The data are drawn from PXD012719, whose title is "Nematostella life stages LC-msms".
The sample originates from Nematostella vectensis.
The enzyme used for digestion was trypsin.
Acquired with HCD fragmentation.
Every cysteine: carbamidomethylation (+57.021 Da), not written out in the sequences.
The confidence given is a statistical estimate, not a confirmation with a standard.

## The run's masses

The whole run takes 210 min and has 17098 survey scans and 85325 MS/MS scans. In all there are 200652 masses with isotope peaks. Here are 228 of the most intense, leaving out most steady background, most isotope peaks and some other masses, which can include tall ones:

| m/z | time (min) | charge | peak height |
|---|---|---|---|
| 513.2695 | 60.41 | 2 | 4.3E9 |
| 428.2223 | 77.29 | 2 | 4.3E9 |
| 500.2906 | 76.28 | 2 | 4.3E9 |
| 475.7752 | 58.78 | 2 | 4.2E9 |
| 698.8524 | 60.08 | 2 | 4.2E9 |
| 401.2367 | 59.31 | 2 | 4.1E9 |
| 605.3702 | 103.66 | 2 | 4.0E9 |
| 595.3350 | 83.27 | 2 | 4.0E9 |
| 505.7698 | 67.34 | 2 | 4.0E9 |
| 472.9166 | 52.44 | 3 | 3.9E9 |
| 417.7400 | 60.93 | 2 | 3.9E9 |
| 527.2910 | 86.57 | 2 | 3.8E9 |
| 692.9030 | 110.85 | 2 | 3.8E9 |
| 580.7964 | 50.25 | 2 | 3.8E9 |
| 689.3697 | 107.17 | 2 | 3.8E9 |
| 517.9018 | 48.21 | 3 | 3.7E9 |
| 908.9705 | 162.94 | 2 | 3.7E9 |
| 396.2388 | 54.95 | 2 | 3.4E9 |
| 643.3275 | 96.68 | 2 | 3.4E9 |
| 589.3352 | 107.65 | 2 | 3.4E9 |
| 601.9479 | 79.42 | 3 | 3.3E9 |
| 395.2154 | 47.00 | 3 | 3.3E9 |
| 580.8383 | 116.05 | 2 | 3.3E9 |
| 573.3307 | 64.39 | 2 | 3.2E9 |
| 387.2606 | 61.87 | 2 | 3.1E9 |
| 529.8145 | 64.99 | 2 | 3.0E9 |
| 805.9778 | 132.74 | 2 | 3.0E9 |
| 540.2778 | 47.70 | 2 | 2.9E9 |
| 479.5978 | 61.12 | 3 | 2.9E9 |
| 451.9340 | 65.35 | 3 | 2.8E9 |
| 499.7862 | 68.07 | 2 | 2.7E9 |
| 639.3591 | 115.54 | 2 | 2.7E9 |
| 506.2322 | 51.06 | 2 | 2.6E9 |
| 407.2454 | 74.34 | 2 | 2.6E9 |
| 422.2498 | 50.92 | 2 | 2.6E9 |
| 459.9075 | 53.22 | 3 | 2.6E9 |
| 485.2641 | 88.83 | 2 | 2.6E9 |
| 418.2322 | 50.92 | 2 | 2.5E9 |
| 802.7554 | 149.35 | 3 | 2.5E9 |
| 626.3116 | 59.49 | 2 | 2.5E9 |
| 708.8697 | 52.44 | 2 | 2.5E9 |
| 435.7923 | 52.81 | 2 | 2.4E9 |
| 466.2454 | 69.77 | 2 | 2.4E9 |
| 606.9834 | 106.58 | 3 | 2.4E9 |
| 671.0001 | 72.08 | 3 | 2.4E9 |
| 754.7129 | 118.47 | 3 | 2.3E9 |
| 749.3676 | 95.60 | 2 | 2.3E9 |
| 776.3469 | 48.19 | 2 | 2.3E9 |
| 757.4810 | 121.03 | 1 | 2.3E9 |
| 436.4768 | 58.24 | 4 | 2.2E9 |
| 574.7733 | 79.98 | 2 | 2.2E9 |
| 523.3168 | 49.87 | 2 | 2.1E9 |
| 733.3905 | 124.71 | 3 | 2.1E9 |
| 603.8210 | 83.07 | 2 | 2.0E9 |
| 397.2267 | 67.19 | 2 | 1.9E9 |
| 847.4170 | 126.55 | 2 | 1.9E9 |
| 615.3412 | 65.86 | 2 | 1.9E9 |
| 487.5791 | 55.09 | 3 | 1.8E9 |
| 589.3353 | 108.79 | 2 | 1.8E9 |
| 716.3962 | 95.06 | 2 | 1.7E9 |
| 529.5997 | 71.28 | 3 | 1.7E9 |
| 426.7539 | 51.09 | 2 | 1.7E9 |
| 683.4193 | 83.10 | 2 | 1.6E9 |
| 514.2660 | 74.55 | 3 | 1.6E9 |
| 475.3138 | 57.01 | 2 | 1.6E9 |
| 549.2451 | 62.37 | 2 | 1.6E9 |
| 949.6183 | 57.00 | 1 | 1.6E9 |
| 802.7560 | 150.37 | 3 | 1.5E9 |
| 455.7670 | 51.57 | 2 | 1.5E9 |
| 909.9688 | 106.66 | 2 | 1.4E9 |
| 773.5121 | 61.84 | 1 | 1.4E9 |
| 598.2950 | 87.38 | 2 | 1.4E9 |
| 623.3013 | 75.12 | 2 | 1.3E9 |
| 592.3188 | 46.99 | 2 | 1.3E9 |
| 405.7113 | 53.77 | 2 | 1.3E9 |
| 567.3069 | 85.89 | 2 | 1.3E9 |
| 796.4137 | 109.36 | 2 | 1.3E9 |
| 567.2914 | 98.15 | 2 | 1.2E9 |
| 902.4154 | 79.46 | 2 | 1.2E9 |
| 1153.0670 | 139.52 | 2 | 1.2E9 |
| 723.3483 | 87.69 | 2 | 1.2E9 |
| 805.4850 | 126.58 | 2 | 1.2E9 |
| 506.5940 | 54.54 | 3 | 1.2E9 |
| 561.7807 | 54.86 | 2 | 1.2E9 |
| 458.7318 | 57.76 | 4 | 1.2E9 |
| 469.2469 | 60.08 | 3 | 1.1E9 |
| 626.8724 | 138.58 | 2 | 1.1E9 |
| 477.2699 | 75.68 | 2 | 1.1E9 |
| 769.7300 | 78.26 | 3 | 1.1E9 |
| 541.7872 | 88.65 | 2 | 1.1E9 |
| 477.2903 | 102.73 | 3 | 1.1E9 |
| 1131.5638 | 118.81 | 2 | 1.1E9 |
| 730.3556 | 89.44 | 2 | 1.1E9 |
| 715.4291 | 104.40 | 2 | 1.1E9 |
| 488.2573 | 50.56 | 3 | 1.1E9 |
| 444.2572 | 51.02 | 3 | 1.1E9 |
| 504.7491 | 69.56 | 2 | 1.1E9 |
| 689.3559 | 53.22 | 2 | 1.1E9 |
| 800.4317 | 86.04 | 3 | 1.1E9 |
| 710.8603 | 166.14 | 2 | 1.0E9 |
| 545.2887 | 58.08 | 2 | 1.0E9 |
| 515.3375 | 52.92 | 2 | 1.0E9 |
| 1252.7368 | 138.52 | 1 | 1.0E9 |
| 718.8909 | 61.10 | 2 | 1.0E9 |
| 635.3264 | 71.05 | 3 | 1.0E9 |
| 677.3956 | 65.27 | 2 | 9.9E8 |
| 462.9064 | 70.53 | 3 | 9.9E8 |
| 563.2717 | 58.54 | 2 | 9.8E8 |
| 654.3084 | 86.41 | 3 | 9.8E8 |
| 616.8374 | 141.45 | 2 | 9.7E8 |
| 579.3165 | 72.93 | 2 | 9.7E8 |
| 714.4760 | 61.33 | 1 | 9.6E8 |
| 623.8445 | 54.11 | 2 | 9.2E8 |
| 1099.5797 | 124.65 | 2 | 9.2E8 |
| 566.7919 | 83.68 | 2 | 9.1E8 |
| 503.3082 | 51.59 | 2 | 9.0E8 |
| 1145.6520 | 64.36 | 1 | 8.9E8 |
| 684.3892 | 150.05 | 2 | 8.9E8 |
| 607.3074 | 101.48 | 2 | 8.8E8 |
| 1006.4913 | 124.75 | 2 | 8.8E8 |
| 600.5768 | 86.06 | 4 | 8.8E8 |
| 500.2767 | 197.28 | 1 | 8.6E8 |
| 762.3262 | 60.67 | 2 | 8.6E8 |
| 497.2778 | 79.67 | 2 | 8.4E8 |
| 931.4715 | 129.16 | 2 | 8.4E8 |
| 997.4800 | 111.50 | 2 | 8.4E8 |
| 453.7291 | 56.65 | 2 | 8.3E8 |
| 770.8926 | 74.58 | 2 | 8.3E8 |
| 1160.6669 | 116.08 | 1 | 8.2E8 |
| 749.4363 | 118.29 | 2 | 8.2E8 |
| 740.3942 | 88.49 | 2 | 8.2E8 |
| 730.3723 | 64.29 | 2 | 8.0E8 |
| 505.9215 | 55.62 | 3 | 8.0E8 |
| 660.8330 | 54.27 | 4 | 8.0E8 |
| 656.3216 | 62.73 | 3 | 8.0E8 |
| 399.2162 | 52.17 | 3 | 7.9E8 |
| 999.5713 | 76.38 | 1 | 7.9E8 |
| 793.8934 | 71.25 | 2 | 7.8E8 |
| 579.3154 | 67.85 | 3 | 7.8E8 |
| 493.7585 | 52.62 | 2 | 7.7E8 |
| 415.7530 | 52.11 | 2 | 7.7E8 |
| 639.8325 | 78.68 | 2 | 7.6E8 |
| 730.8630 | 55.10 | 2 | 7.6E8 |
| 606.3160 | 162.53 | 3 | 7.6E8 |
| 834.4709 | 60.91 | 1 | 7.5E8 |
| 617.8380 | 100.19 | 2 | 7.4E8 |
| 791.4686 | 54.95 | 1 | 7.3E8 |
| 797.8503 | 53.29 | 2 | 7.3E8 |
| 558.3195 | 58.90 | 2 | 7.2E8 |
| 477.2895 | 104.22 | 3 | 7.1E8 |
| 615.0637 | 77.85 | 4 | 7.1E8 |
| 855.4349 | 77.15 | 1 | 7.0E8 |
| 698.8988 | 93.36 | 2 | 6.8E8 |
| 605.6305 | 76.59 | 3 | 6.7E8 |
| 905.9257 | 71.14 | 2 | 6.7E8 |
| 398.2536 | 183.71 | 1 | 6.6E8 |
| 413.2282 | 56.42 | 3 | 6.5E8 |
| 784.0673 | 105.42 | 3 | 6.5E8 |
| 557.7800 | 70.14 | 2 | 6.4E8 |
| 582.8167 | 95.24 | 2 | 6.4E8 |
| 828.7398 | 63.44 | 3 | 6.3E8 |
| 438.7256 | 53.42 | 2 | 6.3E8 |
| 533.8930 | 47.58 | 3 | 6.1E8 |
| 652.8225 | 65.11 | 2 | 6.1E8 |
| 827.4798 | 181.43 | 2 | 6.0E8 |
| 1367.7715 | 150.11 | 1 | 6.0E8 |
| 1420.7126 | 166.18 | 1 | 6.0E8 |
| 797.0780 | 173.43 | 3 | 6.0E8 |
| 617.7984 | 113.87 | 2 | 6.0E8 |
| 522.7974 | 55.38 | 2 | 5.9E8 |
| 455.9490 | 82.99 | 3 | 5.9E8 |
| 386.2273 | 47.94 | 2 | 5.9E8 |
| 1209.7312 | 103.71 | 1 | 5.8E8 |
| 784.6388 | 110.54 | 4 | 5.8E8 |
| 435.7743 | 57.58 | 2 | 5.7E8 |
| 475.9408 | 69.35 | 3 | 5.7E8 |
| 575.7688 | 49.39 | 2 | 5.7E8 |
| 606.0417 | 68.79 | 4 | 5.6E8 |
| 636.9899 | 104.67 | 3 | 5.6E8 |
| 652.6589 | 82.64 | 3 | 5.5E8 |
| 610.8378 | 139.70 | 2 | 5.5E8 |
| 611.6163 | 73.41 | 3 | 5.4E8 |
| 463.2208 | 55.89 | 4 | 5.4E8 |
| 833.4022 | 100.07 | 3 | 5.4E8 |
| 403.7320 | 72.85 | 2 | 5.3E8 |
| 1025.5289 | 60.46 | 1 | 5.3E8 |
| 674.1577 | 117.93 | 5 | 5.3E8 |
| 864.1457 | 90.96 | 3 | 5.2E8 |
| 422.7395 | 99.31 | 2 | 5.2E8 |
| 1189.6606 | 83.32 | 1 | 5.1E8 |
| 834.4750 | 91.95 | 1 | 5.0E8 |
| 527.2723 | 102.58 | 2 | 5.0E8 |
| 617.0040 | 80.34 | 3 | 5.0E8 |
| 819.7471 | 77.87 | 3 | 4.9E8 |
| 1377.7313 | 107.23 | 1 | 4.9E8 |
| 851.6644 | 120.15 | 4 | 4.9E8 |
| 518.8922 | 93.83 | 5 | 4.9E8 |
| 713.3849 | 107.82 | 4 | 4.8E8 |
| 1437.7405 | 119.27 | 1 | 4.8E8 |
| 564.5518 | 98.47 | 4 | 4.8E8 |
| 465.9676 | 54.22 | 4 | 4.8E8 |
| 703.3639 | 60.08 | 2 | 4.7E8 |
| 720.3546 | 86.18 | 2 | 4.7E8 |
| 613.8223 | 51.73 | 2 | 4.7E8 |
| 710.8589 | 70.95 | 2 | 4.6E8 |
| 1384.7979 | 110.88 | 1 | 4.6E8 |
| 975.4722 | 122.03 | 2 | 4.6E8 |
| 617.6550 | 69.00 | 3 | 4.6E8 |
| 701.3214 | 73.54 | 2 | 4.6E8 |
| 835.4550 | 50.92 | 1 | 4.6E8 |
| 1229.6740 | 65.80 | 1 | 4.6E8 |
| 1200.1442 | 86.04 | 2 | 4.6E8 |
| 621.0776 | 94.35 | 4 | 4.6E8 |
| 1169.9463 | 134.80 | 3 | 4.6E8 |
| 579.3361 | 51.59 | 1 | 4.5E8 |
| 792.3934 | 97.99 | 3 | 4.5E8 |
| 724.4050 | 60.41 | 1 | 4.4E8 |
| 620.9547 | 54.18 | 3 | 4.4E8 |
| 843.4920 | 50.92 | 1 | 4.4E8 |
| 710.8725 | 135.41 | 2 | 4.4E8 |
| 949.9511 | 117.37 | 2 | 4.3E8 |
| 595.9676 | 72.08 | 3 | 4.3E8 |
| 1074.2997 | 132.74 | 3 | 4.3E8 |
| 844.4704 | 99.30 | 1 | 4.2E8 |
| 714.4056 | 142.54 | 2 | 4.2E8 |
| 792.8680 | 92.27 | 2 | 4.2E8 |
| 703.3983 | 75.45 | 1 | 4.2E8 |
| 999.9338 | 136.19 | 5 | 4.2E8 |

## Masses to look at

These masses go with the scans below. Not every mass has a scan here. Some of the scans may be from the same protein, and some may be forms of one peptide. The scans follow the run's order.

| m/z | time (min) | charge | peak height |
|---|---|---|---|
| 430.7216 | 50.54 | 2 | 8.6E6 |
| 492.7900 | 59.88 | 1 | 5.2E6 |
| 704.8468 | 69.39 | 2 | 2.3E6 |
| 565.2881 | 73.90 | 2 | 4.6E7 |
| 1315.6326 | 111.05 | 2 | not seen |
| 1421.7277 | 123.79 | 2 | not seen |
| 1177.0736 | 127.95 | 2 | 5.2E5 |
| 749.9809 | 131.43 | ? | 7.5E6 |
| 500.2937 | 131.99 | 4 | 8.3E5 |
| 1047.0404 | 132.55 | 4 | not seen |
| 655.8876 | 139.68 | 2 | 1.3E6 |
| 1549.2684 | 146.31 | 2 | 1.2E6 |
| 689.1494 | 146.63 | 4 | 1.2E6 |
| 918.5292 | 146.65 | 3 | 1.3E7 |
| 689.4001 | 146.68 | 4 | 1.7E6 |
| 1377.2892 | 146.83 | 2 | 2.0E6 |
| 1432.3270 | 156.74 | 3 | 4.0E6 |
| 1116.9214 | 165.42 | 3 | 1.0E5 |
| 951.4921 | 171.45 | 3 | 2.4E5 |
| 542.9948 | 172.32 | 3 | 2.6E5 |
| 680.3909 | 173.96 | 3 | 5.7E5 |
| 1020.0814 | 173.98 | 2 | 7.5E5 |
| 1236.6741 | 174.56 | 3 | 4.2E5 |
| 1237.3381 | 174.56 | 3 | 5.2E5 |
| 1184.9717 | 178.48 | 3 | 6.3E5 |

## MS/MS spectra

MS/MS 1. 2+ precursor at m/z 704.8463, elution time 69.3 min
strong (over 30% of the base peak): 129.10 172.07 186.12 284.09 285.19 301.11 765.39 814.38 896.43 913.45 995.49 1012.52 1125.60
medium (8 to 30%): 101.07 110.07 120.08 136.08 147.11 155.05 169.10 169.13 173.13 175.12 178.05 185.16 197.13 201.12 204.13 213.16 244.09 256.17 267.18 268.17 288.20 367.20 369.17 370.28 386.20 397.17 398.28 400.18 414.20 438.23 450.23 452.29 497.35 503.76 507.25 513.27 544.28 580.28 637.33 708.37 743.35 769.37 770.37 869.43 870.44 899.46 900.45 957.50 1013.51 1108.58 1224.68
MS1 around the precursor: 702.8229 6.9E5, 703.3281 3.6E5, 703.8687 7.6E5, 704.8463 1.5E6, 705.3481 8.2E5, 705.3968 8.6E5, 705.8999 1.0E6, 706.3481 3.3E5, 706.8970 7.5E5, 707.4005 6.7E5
ID: GNEIVMGAAQAYGK
Confidence in the match: firm
Peak annotations: {"imm(Q)": 101.07, "y1-H2O": 129.10, "imm(Y)": 136.08, "y1": 147.11, "b2-NH3": 155.05, "b2": 172.07, "y2-H2O": 186.12, "y2": 204.13, "b3-NH3": 284.09, "b3": 301.11, "y3": 367.20, "a4": 386.20, "b4-NH3": 397.17, "b4": 414.20, "y4": 438.23, "b5": 513.27, "y6": 637.33, "y7": 708.37, "y8": 765.39, "y9": 896.43, "y10": 995.49, "y11": 1108.58}

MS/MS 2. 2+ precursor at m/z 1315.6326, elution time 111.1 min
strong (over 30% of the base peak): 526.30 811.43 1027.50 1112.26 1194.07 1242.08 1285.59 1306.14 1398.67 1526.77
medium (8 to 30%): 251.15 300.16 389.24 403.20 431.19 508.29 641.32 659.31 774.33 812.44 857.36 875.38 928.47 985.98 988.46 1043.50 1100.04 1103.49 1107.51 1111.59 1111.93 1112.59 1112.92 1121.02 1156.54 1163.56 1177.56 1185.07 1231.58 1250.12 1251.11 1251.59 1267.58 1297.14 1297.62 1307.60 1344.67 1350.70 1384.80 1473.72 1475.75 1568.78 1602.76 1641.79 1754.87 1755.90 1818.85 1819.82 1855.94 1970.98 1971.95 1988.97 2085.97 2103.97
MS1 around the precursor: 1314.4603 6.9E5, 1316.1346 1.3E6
ID: IEGMLDDTLDKIEESEGIDHLEK as its M+1 isotope
Confidence in the match: firm
Peak annotations: {"int HL": 251.15, "b3": 300.16, "y3": 389.24, "a4": 403.20, "b4": 431.19, "y4-H2O": 508.29, "y4": 526.30, "y5": 641.32, "b6": 659.31, "b7": 774.33, "y7": 811.43, "b8-H2O": 857.36, "b8": 875.38, "y16²⁺": 928.47, "y17²⁺": 985.98, "b9": 988.46, "y9": 1027.50, "y18²⁺": 1043.50, "y19²⁺": 1100.04, "b10": 1103.49, "b20²⁺": 1121.02, "y10": 1156.54, "b21²⁺": 1177.56, "y21-H2O²⁺": 1185.07, "y21²⁺": 1194.07, "b11": 1231.58, "b22²⁺": 1242.08, "y11-H2O": 1267.58, "y11": 1285.59, "precursor-H2O²⁺": 1306.14, "b12": 1344.67, "y12": 1398.67, "b13": 1473.72, "y13": 1526.77, "b14": 1602.76, "y14": 1641.79, "y15": 1754.87, "b16": 1818.85, "y16": 1855.94, "y17": 1970.98, "y18": 2085.97, "b19": 2103.97}

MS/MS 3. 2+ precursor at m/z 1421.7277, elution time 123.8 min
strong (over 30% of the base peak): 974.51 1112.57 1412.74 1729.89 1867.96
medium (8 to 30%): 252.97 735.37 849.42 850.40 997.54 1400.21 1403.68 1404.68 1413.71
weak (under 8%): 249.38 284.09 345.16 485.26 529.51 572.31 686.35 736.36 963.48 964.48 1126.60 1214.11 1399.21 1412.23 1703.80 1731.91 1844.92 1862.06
ID: AIGNIVTGRDDQTQAVIDTGALFYFR as its M+1 isotope
Confidence in the match: tentative
Peak annotations: {"b14²⁺": 735.37, "y8": 974.51, "b10": 997.54, "b11": 1112.57, "precursor-H2O²⁺": 1412.23, "precursor-NH3²⁺": 1412.74, "y15": 1729.89, "y16": 1844.92, "b18": 1867.96}

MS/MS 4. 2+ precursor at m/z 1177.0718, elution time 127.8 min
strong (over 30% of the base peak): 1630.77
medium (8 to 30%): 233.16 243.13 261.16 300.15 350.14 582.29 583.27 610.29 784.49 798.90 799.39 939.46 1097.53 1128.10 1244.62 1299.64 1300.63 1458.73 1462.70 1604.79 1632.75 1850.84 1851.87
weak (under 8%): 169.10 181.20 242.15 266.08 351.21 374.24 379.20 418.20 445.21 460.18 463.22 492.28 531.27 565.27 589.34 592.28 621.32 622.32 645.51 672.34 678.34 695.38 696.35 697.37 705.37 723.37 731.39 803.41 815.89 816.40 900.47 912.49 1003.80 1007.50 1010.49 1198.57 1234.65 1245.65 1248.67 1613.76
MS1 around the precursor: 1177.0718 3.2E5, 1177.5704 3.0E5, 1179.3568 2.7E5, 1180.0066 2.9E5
ID: LFLEGYPAYTTSAGWLGYTDK
Confidence in the match: firm
Peak annotations: {"int PA": 169.10, "a2": 233.16, "int LE": 243.13, "b2": 261.16, "int LEG": 300.15, "int EGY": 350.14, "b3": 374.24, "int LEGY": 463.22, "y5-H2O": 565.27, "y5": 583.27, "y6-H2O": 678.34, "a6": 695.38, "y6": 696.35, "b6-H2O": 705.37, "b6": 723.37, "y15²⁺": 815.89, "y8": 939.46, "y9": 1010.49, "y10": 1097.53, "y11": 1198.57, "y12": 1299.64, "y13": 1462.70, "y15-NH3": 1613.76, "y15": 1630.77, "y17": 1850.84}

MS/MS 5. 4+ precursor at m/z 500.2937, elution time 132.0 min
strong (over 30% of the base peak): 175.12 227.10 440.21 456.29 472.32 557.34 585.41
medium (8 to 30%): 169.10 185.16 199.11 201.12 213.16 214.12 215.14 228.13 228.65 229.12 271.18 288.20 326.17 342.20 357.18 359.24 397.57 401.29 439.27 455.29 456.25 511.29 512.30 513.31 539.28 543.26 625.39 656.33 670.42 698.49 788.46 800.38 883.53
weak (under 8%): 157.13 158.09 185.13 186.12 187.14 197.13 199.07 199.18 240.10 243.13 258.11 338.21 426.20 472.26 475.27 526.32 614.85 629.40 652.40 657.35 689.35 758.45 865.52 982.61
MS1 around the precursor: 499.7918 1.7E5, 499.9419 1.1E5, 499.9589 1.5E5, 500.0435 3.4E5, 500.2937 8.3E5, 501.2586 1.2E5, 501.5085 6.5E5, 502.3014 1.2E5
ID: LVELLGYPEVNVLTPALR as its M+2 isotope
Confidence in the match: firm
Peak annotations: {"int AL-CO": 157.13, "y1-NH3": 158.09, "int PA": 169.10, "y1": 175.12, "int AL": 185.13, "a2": 185.16, "int VN-CO": 186.12, "int LT-CO": 187.14, "int LT-H2O": 197.13, "int TP": 199.11, "int VE-CO": 201.12, "b2": 213.16, "int VN": 214.12, "int LT": 215.14, "int PE": 227.10, "y4²⁺": 228.65, "int VE": 229.12, "int EL": 243.13, "y2-NH3": 271.18, "y2": 288.20, "int PEV": 326.17, "b3": 342.20, "y3": 359.24, "y4-NH3": 439.27, "int PEVN": 440.21, "b4": 455.29, "y4": 456.29, "int PEVNV": 539.28, "y5": 557.34, "b6": 625.39, "y6-H2O": 652.40, "y6": 670.42, "b7": 788.46, "y8-H2O": 865.52, "y8": 883.53, "y9": 982.61}

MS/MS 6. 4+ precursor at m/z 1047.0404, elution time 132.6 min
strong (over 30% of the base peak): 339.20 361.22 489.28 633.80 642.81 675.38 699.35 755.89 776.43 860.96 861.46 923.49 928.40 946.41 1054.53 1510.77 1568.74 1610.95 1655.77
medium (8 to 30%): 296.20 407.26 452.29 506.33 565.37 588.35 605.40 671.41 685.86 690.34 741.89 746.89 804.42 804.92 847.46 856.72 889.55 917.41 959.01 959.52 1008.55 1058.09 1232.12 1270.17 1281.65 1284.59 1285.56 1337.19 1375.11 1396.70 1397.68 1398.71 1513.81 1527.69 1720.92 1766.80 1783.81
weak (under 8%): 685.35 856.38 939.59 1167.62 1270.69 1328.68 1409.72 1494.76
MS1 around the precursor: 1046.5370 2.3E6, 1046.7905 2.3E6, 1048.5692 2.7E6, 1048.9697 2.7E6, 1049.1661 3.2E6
ID: EHNNQHSVPIQILPLPVVVGNLQSGDDNLMFTSVQSVR as its M+3 isotope
Confidence in the match: tentative
Other candidates: EHNNQHSVPIQILPLPVVVGN[+0.9840]LQSGDDNLMFTSVQSVR as its M+2 isotope - tentative; EHNNQHSVPIQILPLPVVVGNLQ[+0.9840]SGDDNLMFTSVQSVR as its M+2 isotope - speculative
Either deamidation, or the instrument picked a heavier isotope.
Peak annotations under the best match: {"int PVV": 296.20, "int PIQ": 339.20, "y3": 361.22, "int PLPV": 407.26, "int PIQI": 452.29, "y4": 489.28, "int PLPVV": 506.33, "int PIQIL": 565.37, "y5": 588.35, "int PLPVVV": 605.40, "b11-H2O²⁺": 633.80, "b11²⁺": 642.81, "y6": 675.38, "b12-H2O²⁺": 690.34, "b12²⁺": 699.35, "b13-H2O²⁺": 746.89, "b13²⁺": 755.89, "y7": 776.43, "b14²⁺": 804.42, "b14²⁺ 13C": 804.92, "b15²⁺": 860.96, "b15²⁺ 13C": 861.46, "y8": 923.49, "b8-H2O": 928.40, "b8": 946.41, "b17²⁺": 959.01, "b17²⁺ 13C": 959.52, "b18²⁺": 1008.55, "y9": 1054.53, "b19²⁺": 1058.09, "y10": 1167.62, "y11": 1281.65, "b11": 1284.59, "y12": 1396.70, "b12": 1397.68, "b13": 1510.77, "y28²⁺": 1513.81, "y14": 1568.74, "y15": 1655.77, "b15": 1720.92, "y16-NH3": 1766.80, "y16": 1783.81}

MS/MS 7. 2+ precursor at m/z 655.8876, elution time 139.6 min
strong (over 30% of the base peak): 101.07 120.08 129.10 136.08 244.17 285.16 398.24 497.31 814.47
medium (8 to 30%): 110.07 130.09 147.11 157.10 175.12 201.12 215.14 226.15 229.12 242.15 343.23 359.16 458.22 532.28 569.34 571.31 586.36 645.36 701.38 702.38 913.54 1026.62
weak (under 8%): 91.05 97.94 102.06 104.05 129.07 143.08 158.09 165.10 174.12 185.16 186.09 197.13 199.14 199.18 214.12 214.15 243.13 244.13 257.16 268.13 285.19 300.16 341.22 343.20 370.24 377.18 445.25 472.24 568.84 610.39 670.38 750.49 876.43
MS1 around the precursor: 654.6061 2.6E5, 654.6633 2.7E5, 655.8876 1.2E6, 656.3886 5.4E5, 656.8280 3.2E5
ID: [+43.0058]-IQLVLDSGVVPK
Confidence in the match: good
Peak annotations: {"imm(Q)": 101.07, "a1": 129.10, "y1-NH3": 130.09, "y1": 147.11, "b1": 157.10, "int VP": 197.13, "int VV": 199.14, "int LD-CO": 201.12, "int QL-CO": 214.15, "y2-H2O": 226.15, "int LD": 229.12, "int QL": 242.15, "int SGV": 244.13, "y2": 244.17, "a2": 257.16, "b2-NH3": 268.13, "b2": 285.16, "int QLV": 341.22, "int SGVV": 343.20, "y3": 343.23, "int DSGV": 359.16, "a3": 370.24, "b3": 398.24, "b4": 497.31, "y11-H2O²⁺": 568.84, "y11-H2O²⁺ 13C": 569.34, "y6": 586.36, "b5": 610.39, "y7": 701.38, "y8": 814.47, "y9": 913.54, "y10": 1026.62}

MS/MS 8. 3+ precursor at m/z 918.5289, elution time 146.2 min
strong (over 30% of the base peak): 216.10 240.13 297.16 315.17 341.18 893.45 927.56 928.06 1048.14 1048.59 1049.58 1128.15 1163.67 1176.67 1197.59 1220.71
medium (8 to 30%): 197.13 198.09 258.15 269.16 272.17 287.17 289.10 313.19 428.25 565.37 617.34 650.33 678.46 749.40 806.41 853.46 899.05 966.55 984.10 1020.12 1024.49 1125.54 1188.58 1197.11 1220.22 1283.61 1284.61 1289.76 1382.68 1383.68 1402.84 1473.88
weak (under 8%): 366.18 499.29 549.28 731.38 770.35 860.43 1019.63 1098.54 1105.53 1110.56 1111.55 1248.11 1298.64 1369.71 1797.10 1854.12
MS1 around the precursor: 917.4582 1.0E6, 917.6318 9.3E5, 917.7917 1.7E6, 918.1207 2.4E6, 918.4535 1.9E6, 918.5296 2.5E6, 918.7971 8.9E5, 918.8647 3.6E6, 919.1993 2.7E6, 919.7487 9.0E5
ID: NTVIACGALGPLLALIKPSTSIQFLR
Confidence in the match: firm
Peak annotations: {"b2-H2O": 198.09, "b2": 216.10, "a3": 287.17, "int ACG": 289.10, "b3-H2O": 297.16, "int KPS": 313.19, "b3": 315.17, "b4": 428.25, "b5": 499.29, "b8-NH3": 770.35, "y16²⁺": 899.05, "y17²⁺": 927.56, "y17²⁺ 13C": 928.06, "y18²⁺": 984.10, "y19²⁺": 1019.63, "y20²⁺": 1048.14, "y21²⁺": 1128.15, "y22²⁺": 1163.67, "y10": 1176.67, "y23²⁺": 1220.22, "y23²⁺ 13C": 1220.71, "y11": 1289.76, "y12": 1402.84, "y13": 1473.88, "y16": 1797.10, "y17": 1854.12}

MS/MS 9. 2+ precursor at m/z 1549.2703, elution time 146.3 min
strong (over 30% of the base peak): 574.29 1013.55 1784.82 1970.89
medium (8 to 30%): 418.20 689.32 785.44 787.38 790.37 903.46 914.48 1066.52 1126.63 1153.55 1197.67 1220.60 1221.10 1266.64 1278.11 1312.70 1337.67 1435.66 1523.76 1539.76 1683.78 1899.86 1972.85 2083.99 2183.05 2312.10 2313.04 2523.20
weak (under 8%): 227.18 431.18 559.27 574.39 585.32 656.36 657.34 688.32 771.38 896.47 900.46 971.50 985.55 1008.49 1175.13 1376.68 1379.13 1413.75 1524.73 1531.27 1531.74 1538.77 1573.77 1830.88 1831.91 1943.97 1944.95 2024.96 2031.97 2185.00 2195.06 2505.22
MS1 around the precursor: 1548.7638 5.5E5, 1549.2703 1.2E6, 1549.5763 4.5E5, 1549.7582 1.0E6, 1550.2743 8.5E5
ID: LILSDDKEVLADTCWALSYLTDGVNER as its M+1 isotope
Confidence in the match: firm
Peak annotations: {"b2": 227.18, "y3": 418.20, "int LSDD": 431.18, "y5": 574.29, "b6": 657.34, "y6": 689.32, "b7": 785.44, "b14²⁺": 787.38, "y7": 790.37, "b8-H2O": 896.47, "y8": 903.46, "b8": 914.48, "a9": 985.55, "b9": 1013.55, "y9": 1066.52, "b10": 1126.63, "y10": 1153.55, "b11": 1197.67, "y21²⁺": 1220.60, "y21²⁺ 13C": 1221.10, "y11": 1266.64, "y22²⁺": 1278.11, "b12": 1312.70, "y12": 1337.67, "y24²⁺": 1379.13, "b13": 1413.75, "y25²⁺": 1435.66, "y13": 1523.76, "precursor-H2O²⁺": 1539.76, "b14": 1573.77, "y14": 1683.78, "y15": 1784.82, "b16": 1830.88, "y16": 1899.86, "b17": 1943.97, "y17": 1970.89, "y18": 2083.99, "y19": 2183.05, "y20": 2312.10, "b22-H2O": 2505.22, "b22": 2523.20}

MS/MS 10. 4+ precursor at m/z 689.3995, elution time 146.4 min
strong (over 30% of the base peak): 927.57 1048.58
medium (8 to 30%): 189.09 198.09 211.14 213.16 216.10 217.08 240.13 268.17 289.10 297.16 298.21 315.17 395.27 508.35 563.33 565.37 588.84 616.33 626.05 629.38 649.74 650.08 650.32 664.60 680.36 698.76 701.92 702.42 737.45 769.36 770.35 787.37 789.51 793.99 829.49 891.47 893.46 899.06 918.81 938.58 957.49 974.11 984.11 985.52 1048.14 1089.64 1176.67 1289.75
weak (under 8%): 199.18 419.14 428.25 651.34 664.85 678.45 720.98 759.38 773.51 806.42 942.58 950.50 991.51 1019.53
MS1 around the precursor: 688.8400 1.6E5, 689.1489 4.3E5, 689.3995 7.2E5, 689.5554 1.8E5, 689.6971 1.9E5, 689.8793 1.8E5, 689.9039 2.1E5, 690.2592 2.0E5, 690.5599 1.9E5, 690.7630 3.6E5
ID: NTVIACGALGPLLALIKPSTSIQFLR as its M+1 isotope
Confidence in the match: firm
Peak annotations: {"int ST": 189.09, "b2-H2O": 198.09, "int PL": 211.14, "int VI": 213.16, "b2": 216.10, "int LGP": 268.17, "int ACG": 289.10, "b3-H2O": 297.16, "int LLA": 298.21, "b3": 315.17, "int PLLA": 395.27, "b4": 428.25, "int PLLAL": 508.35, "y4": 563.33, "y10²⁺": 588.84, "y12²⁺": 701.92, "y12²⁺ 13C": 702.42, "y13²⁺": 737.45, "a8": 759.38, "b8-H2O": 769.36, "b8-NH3": 770.35, "b8": 787.37, "y14²⁺": 793.99, "y16²⁺": 899.06, "y17²⁺": 927.57, "b10": 957.49, "y18²⁺": 984.11, "y20²⁺": 1048.14, "y9": 1048.58, "y10": 1176.67, "y11": 1289.75}

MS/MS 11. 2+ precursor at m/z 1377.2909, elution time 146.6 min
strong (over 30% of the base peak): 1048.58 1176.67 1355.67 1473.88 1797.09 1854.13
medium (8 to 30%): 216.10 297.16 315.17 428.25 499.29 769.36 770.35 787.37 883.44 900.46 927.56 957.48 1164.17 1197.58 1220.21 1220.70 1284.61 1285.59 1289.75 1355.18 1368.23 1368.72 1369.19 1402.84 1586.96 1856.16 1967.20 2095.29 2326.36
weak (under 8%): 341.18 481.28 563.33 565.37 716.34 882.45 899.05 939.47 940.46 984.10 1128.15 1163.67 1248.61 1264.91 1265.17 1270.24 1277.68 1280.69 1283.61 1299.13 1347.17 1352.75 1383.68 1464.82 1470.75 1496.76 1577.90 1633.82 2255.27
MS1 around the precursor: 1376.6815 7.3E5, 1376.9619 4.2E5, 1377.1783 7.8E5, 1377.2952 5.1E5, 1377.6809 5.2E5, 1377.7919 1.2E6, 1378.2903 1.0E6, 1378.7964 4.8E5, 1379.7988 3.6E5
The same neutral mass as scan 8, at another charge and at about the same time. Recurring here: that scan's y16, y16²⁺, y17, y17²⁺, y18²⁺, y21²⁺, y22²⁺ and y23²⁺.
ID: NTVIACGALGPLLALIKPSTSIQFLR
Confidence in the match: firm
Peak annotations: {"b2": 216.10, "b3-H2O": 297.16, "b3": 315.17, "b4": 428.25, "b5-H2O": 481.28, "b5": 499.29, "y4": 563.33, "b7": 716.34, "b8-H2O": 769.36, "b8-NH3": 770.35, "b8": 787.37, "b9-H2O": 882.45, "b9-NH3": 883.44, "y16²⁺": 899.05, "b9": 900.46, "y17²⁺": 927.56, "b10-H2O": 939.47, "b10-NH3": 940.46, "b10": 957.48, "y18²⁺": 984.10, "y9": 1048.58, "y21²⁺": 1128.15, "y22²⁺": 1163.67, "y22²⁺ 13C": 1164.17, "y10": 1176.67, "y23²⁺": 1220.21, "b13": 1280.69, "y11": 1289.75, "y12": 1402.84, "b15": 1464.82, "y13": 1473.88, "b16": 1577.90, "y14": 1586.96, "y16": 1797.09, "y17": 1854.13, "y18": 1967.20, "y21": 2255.27}

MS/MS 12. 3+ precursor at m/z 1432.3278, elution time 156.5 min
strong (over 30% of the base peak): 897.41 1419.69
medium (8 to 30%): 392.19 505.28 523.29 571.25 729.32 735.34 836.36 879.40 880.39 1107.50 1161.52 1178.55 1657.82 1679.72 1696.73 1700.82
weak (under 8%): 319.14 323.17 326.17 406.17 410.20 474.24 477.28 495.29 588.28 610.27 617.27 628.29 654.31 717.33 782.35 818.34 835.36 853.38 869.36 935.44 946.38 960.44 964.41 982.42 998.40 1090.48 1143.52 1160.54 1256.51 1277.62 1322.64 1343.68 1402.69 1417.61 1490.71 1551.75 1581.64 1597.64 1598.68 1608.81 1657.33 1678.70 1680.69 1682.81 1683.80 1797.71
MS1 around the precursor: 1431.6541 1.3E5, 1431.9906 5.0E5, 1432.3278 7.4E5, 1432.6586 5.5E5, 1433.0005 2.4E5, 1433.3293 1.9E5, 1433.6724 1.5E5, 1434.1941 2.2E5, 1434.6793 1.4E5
ID: YFSDENIEEENNLVPEVSNTGFQFAPPQSIPATGFNFGS as its M+2 isotope
Confidence in the match: good
Peak annotations: {"int GFN": 319.14, "int PPQ": 323.17, "int VPE": 326.17, "y4-H2O": 406.17, "int PPQS": 410.20, "int PATGF": 474.24, "y5": 571.25, "int PATGFN": 588.28, "y6-H2O": 610.27, "int PEVSNT": 628.29, "y7": 729.32, "y8-H2O": 782.35, "b7": 869.36, "y9-H2O": 879.40, "y9-NH3": 880.39, "y9": 897.41, "b8": 998.40, "b10": 1256.51, "y13": 1322.64, "y14-NH3": 1402.69, "y14": 1419.69, "y15": 1490.71, "b13": 1597.64, "b14-H2O": 1678.70, "b14-NH3": 1679.72, "b14": 1696.73}

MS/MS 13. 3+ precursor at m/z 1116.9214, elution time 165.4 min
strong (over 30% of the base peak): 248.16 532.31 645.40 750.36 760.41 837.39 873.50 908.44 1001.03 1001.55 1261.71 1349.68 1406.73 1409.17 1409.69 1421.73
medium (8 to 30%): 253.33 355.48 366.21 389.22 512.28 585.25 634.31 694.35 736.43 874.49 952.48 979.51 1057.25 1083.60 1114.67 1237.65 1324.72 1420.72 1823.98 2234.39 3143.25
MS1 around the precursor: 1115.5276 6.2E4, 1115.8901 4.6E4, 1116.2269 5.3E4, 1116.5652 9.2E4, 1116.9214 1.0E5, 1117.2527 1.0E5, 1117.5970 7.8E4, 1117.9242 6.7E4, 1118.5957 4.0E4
ID: LLDRFDLPLLQFEAAWALTNIASGTSEQTK
Confidence in the match: good
Peak annotations: {"y2": 248.16, "int LQF": 389.22, "b12²⁺": 736.43, "y7": 750.36, "b6": 760.41, "y8": 837.39, "b7": 873.50, "y9": 908.44, "b9": 1083.60, "y13": 1349.68, "y14": 1420.72, "y14 13C": 1421.73}

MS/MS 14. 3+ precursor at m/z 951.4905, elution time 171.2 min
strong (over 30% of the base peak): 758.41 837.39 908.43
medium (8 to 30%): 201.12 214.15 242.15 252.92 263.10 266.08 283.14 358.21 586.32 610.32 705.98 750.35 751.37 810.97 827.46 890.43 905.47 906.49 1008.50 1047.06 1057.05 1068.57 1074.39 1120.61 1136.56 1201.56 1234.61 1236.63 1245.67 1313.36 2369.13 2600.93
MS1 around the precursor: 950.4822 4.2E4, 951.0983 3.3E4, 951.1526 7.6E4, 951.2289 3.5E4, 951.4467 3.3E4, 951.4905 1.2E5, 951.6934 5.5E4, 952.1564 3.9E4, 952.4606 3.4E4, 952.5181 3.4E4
ID: FDLPLLQFEAAWALTNIASGTSEQTK as its M+1 isotope
Confidence in the match: fair
Other candidates: FDLPLLQFEAAWALTN[+0.9840]IASGTSEQTK - speculative
Either deamidation, or the instrument picked a heavier isotope.
Peak annotations under the best match: {"int LQ-CO": 214.15, "int LQ": 242.15, "b2": 263.10, "y3-H2O": 358.21, "b5": 586.32, "y7": 750.35, "b7": 827.46, "y8": 837.39, "y9-H2O": 890.43, "y9": 908.43, "y12": 1236.63, "b11": 1245.67}

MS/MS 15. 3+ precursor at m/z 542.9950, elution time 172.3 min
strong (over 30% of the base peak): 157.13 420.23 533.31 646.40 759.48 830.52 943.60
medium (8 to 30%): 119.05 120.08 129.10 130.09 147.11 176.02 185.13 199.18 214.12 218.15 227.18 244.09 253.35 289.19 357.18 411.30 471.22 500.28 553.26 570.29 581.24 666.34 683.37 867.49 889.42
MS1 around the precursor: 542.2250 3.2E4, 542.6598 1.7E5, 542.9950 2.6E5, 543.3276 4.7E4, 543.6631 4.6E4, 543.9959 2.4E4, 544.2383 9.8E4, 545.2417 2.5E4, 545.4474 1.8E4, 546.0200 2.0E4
ID: VGGLNEIIAILLMAAK as its M+1 isotope
Confidence in the match: firm
Peak annotations: {"a2": 129.10, "y1-NH3": 130.09, "y1": 147.11, "int IA-CO": 157.13, "int IA": 185.13, "int II-CO": 199.18, "b3": 214.12, "y2": 218.15, "int II": 227.18, "int NE": 244.09, "y3": 289.19, "int LNE": 357.18, "int IIAI": 411.30, "y4": 420.23, "y5": 533.31, "b6-NH3": 553.26, "b6": 570.29, "y6": 646.40, "b7-NH3": 666.34, "b7": 683.37, "y7": 759.48, "y8": 830.52, "b9": 867.49, "y9": 943.60}

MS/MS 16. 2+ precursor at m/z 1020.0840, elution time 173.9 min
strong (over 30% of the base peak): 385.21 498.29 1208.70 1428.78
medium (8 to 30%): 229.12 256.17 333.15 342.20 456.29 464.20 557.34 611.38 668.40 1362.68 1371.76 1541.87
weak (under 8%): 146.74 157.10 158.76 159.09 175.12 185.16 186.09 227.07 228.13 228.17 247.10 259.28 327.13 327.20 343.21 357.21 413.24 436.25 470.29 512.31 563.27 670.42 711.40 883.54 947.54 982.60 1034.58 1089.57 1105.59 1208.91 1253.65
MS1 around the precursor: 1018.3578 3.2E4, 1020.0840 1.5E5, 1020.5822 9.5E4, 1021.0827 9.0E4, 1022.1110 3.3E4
ID: [+43.0058]-LVELLGYPEVNVLTPALR
Confidence in the match: good
Peak annotations: {"b1": 157.10, "y1": 175.12, "a2": 228.17, "int VE": 229.12, "b2": 256.17, "int NVL": 327.20, "int VEL": 342.20, "a3": 357.21, "b3": 385.21, "y4": 456.29, "a4": 470.29, "b4": 498.29, "y5": 557.34, "b5": 611.38, "b6": 668.40, "y6": 670.42, "y8": 883.54, "y9": 982.60, "y11": 1208.70, "y12": 1371.76, "y13": 1428.78, "y14": 1541.87}

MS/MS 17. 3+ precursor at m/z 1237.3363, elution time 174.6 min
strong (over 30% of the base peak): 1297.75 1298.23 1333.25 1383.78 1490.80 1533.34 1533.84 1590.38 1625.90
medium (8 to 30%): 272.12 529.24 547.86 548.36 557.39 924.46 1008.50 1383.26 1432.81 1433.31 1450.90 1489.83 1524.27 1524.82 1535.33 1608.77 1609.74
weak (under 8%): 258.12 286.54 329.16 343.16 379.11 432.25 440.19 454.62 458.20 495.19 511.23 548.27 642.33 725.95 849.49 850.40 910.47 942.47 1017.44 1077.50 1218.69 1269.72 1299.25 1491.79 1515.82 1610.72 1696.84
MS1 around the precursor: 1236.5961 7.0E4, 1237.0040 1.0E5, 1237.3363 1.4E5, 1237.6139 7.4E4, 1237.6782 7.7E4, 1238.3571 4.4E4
ID: EAAWAISNVTAGTAQ[+0.9840]QIQAVMDSGLVPLIVDILRR as its M+2 isotope
Confidence in the match: speculative
Other candidates: EAAWAISNVTAGTAQQ[+0.9840]IQAVMDSGLVPLIVDILRR as its M+2 isotope - speculative; EAAWAISNVTAGTAQQIQ[+0.9840]AVMDSGLVPLIVDILRR as its M+2 isotope - speculative
Peak annotations under the best match: {"int AW": 258.12, "b3": 272.12, "int AAW": 329.16, "b4-H2O": 440.19, "b4": 458.20, "b5-H2O": 511.23, "b5": 529.24, "y9²⁺": 547.86, "y9²⁺ 13C": 548.36, "y4": 557.39, "b6": 642.33, "y13²⁺": 725.95, "b9-H2O": 924.46, "b9": 942.47, "y22²⁺": 1218.69, "y25²⁺": 1333.25, "y26²⁺": 1383.78, "y27²⁺": 1433.31, "y13": 1450.90, "y29-H2O²⁺": 1524.82, "y29²⁺": 1533.84, "y30²⁺": 1590.38, "y31²⁺": 1625.90, "b17-NH3": 1696.84}

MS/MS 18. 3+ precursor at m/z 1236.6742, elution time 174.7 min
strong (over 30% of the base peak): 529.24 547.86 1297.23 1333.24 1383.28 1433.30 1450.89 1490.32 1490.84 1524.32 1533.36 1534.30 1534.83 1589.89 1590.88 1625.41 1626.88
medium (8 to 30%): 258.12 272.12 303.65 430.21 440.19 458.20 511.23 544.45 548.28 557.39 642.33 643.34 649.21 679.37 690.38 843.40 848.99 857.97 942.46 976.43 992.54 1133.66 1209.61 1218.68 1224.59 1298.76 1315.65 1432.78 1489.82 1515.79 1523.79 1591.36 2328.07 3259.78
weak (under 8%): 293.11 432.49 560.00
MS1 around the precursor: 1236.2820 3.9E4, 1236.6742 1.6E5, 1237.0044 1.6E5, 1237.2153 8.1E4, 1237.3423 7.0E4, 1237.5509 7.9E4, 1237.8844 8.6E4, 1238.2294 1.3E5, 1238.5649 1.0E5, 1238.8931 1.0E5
ID: EAAWAISNVTAGTAQQIQAVMDSGLVPLIVDILRR as its M+1 isotope
Confidence in the match: good
Peak annotations: {"int AW": 258.12, "b3": 272.12, "a4": 430.21, "b4-H2O": 440.19, "b4": 458.20, "b5-H2O": 511.23, "b5": 529.24, "y9²⁺": 547.86, "y4": 557.39, "b6": 642.33, "b8": 843.40, "y15²⁺": 848.99, "b9": 942.46, "y24²⁺": 1297.23, "y26²⁺": 1383.28, "y27²⁺": 1432.78, "y13": 1450.89, "y28²⁺": 1489.82, "y28²⁺ 13C": 1490.32, "y29-H2O²⁺": 1524.32, "y29²⁺": 1533.36, "y30²⁺": 1589.89, "y31²⁺": 1625.41}

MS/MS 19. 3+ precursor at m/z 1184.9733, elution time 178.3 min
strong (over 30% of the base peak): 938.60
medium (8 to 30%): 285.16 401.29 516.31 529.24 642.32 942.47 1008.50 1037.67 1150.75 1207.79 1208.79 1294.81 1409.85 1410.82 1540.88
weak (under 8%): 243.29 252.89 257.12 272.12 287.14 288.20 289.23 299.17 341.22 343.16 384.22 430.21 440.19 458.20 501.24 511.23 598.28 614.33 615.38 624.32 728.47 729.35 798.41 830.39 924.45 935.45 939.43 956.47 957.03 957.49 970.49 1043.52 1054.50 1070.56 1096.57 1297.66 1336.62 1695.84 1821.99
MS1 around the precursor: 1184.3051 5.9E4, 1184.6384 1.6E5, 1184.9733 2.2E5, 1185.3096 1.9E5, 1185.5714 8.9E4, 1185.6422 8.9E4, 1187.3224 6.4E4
ID: EAAWAISNVTAGTAQQIQAVMDSGLVPLIVDILR as its M+2 isotope
Confidence in the match: good
Peak annotations: {"int QQ": 257.12, "b3": 272.12, "y2": 288.20, "int QAV": 299.17, "y3": 401.29, "a4": 430.21, "b4-H2O": 440.19, "b4": 458.20, "b5-H2O": 511.23, "y4": 516.31, "b5": 529.24, "a6": 614.33, "y5": 615.38, "b6-H2O": 624.32, "b6": 642.32, "y6": 728.47, "b7": 729.35, "b9-H2O": 924.45, "y8": 938.60, "b9": 942.47, "y9": 1037.67, "b10": 1043.52, "y10": 1150.75, "y11": 1207.79, "y11 13C": 1208.79, "y12": 1294.81, "y13": 1409.85, "y14": 1540.88, "b17-NH3": 1695.84}

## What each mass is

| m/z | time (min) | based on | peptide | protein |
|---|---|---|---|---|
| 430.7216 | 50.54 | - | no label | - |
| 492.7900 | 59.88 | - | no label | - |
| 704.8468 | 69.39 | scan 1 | GNEIVMGAAQAYGK | Mitochondrial enolase superfamily member 1 (A7RF96) |
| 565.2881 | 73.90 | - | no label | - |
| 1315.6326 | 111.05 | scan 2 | IEGMLDDTLDKIEESEGIDHLEK as its M+1 isotope | Importin subunit alpha (A7T055) |
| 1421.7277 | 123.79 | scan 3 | AIGNIVTGRDDQTQAVIDTGALFYFR as its M+1 isotope (uncertain) | Importin subunit alpha (A7T055), if the peptide is right |
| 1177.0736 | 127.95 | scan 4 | LFLEGYPAYTTSAGWLGYTDK | Mitochondrial enolase superfamily member 1 (A7RF96) |
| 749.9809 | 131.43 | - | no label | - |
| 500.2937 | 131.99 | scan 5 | LVELLGYPEVNVLTPALR as its M+2 isotope | Importin subunit alpha (A7T055) |
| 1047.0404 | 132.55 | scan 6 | EHNNQHSVPIQILPLPVVVGNLQSGDDNLMFTSVQSVR as its M+3 isotope (uncertain) | Importin subunit alpha (A7T055) |
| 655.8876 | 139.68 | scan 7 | [+43.0058]-IQLVLDSGVVPK | Importin subunit alpha (A7T055) |
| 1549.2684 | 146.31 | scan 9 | LILSDDKEVLADTCWALSYLTDGVNER as its M+1 isotope | Importin subunit alpha (A7T055) |
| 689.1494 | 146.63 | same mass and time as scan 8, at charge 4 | NTVIACGALGPLLALIKPSTSIQFLR | Importin subunit alpha (A7T055) |
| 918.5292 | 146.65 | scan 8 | NTVIACGALGPLLALIKPSTSIQFLR | Importin subunit alpha (A7T055) |
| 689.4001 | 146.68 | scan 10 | NTVIACGALGPLLALIKPSTSIQFLR as its M+1 isotope | Importin subunit alpha (A7T055) |
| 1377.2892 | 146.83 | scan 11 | NTVIACGALGPLLALIKPSTSIQFLR | Importin subunit alpha (A7T055) |
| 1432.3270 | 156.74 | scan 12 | YFSDENIEEENNLVPEVSNTGFQFAPPQSIPATGFNFGS as its M+2 isotope | Importin subunit alpha (A7T055) |
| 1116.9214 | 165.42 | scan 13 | LLDRFDLPLLQFEAAWALTNIASGTSEQTK | Importin subunit alpha (A7T055) |
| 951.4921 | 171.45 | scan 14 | FDLPLLQFEAAWALTNIASGTSEQTK as its M+1 isotope (uncertain) | Importin subunit alpha (A7T055) |
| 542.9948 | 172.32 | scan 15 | VGGLNEIIAILLMAAK as its M+1 isotope | Mitochondrial enolase superfamily member 1 (A7RF96) |
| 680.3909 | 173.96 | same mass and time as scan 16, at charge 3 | [+43.0058]-LVELLGYPEVNVLTPALR | Importin subunit alpha (A7T055) |
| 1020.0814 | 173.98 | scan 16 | [+43.0058]-LVELLGYPEVNVLTPALR | Importin subunit alpha (A7T055) |
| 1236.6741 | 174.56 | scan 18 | EAAWAISNVTAGTAQQIQAVMDSGLVPLIVDILRR as its M+1 isotope | Importin subunit alpha (A7T055) |
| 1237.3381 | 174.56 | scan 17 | EAAWAISNVTAGTAQ[+0.9840]QIQAVMDSGLVPLIVDILRR as its M+2 isotope (uncertain) | Importin subunit alpha (A7T055) |
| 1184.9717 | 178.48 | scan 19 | EAAWAISNVTAGTAQQIQAVMDSGLVPLIVDILR as its M+2 isotope | Importin subunit alpha (A7T055) |

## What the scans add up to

- Scans 1, 4 and 15: 3 peptides of Mitochondrial enolase superfamily member 1 (NEMVEDRAFT_v1g157829, A7RF96). These scans cover residues 58-71, 179-199 and 329-344 of its 442 residues.
- Scans 2, 5, 6, 7, 8, 9, 10, 11, 12, 13, 14, 16, 17, 18 and 19: 11 peptides of Importin subunit alpha (NEMVEDRAFT_v1g195115, A7T055). These scans cover residues 58-95, 121-150, 192-217, 249-305, 344-378, 444-466 and 486-524 of its 524 residues. Scan 3 may belong here too.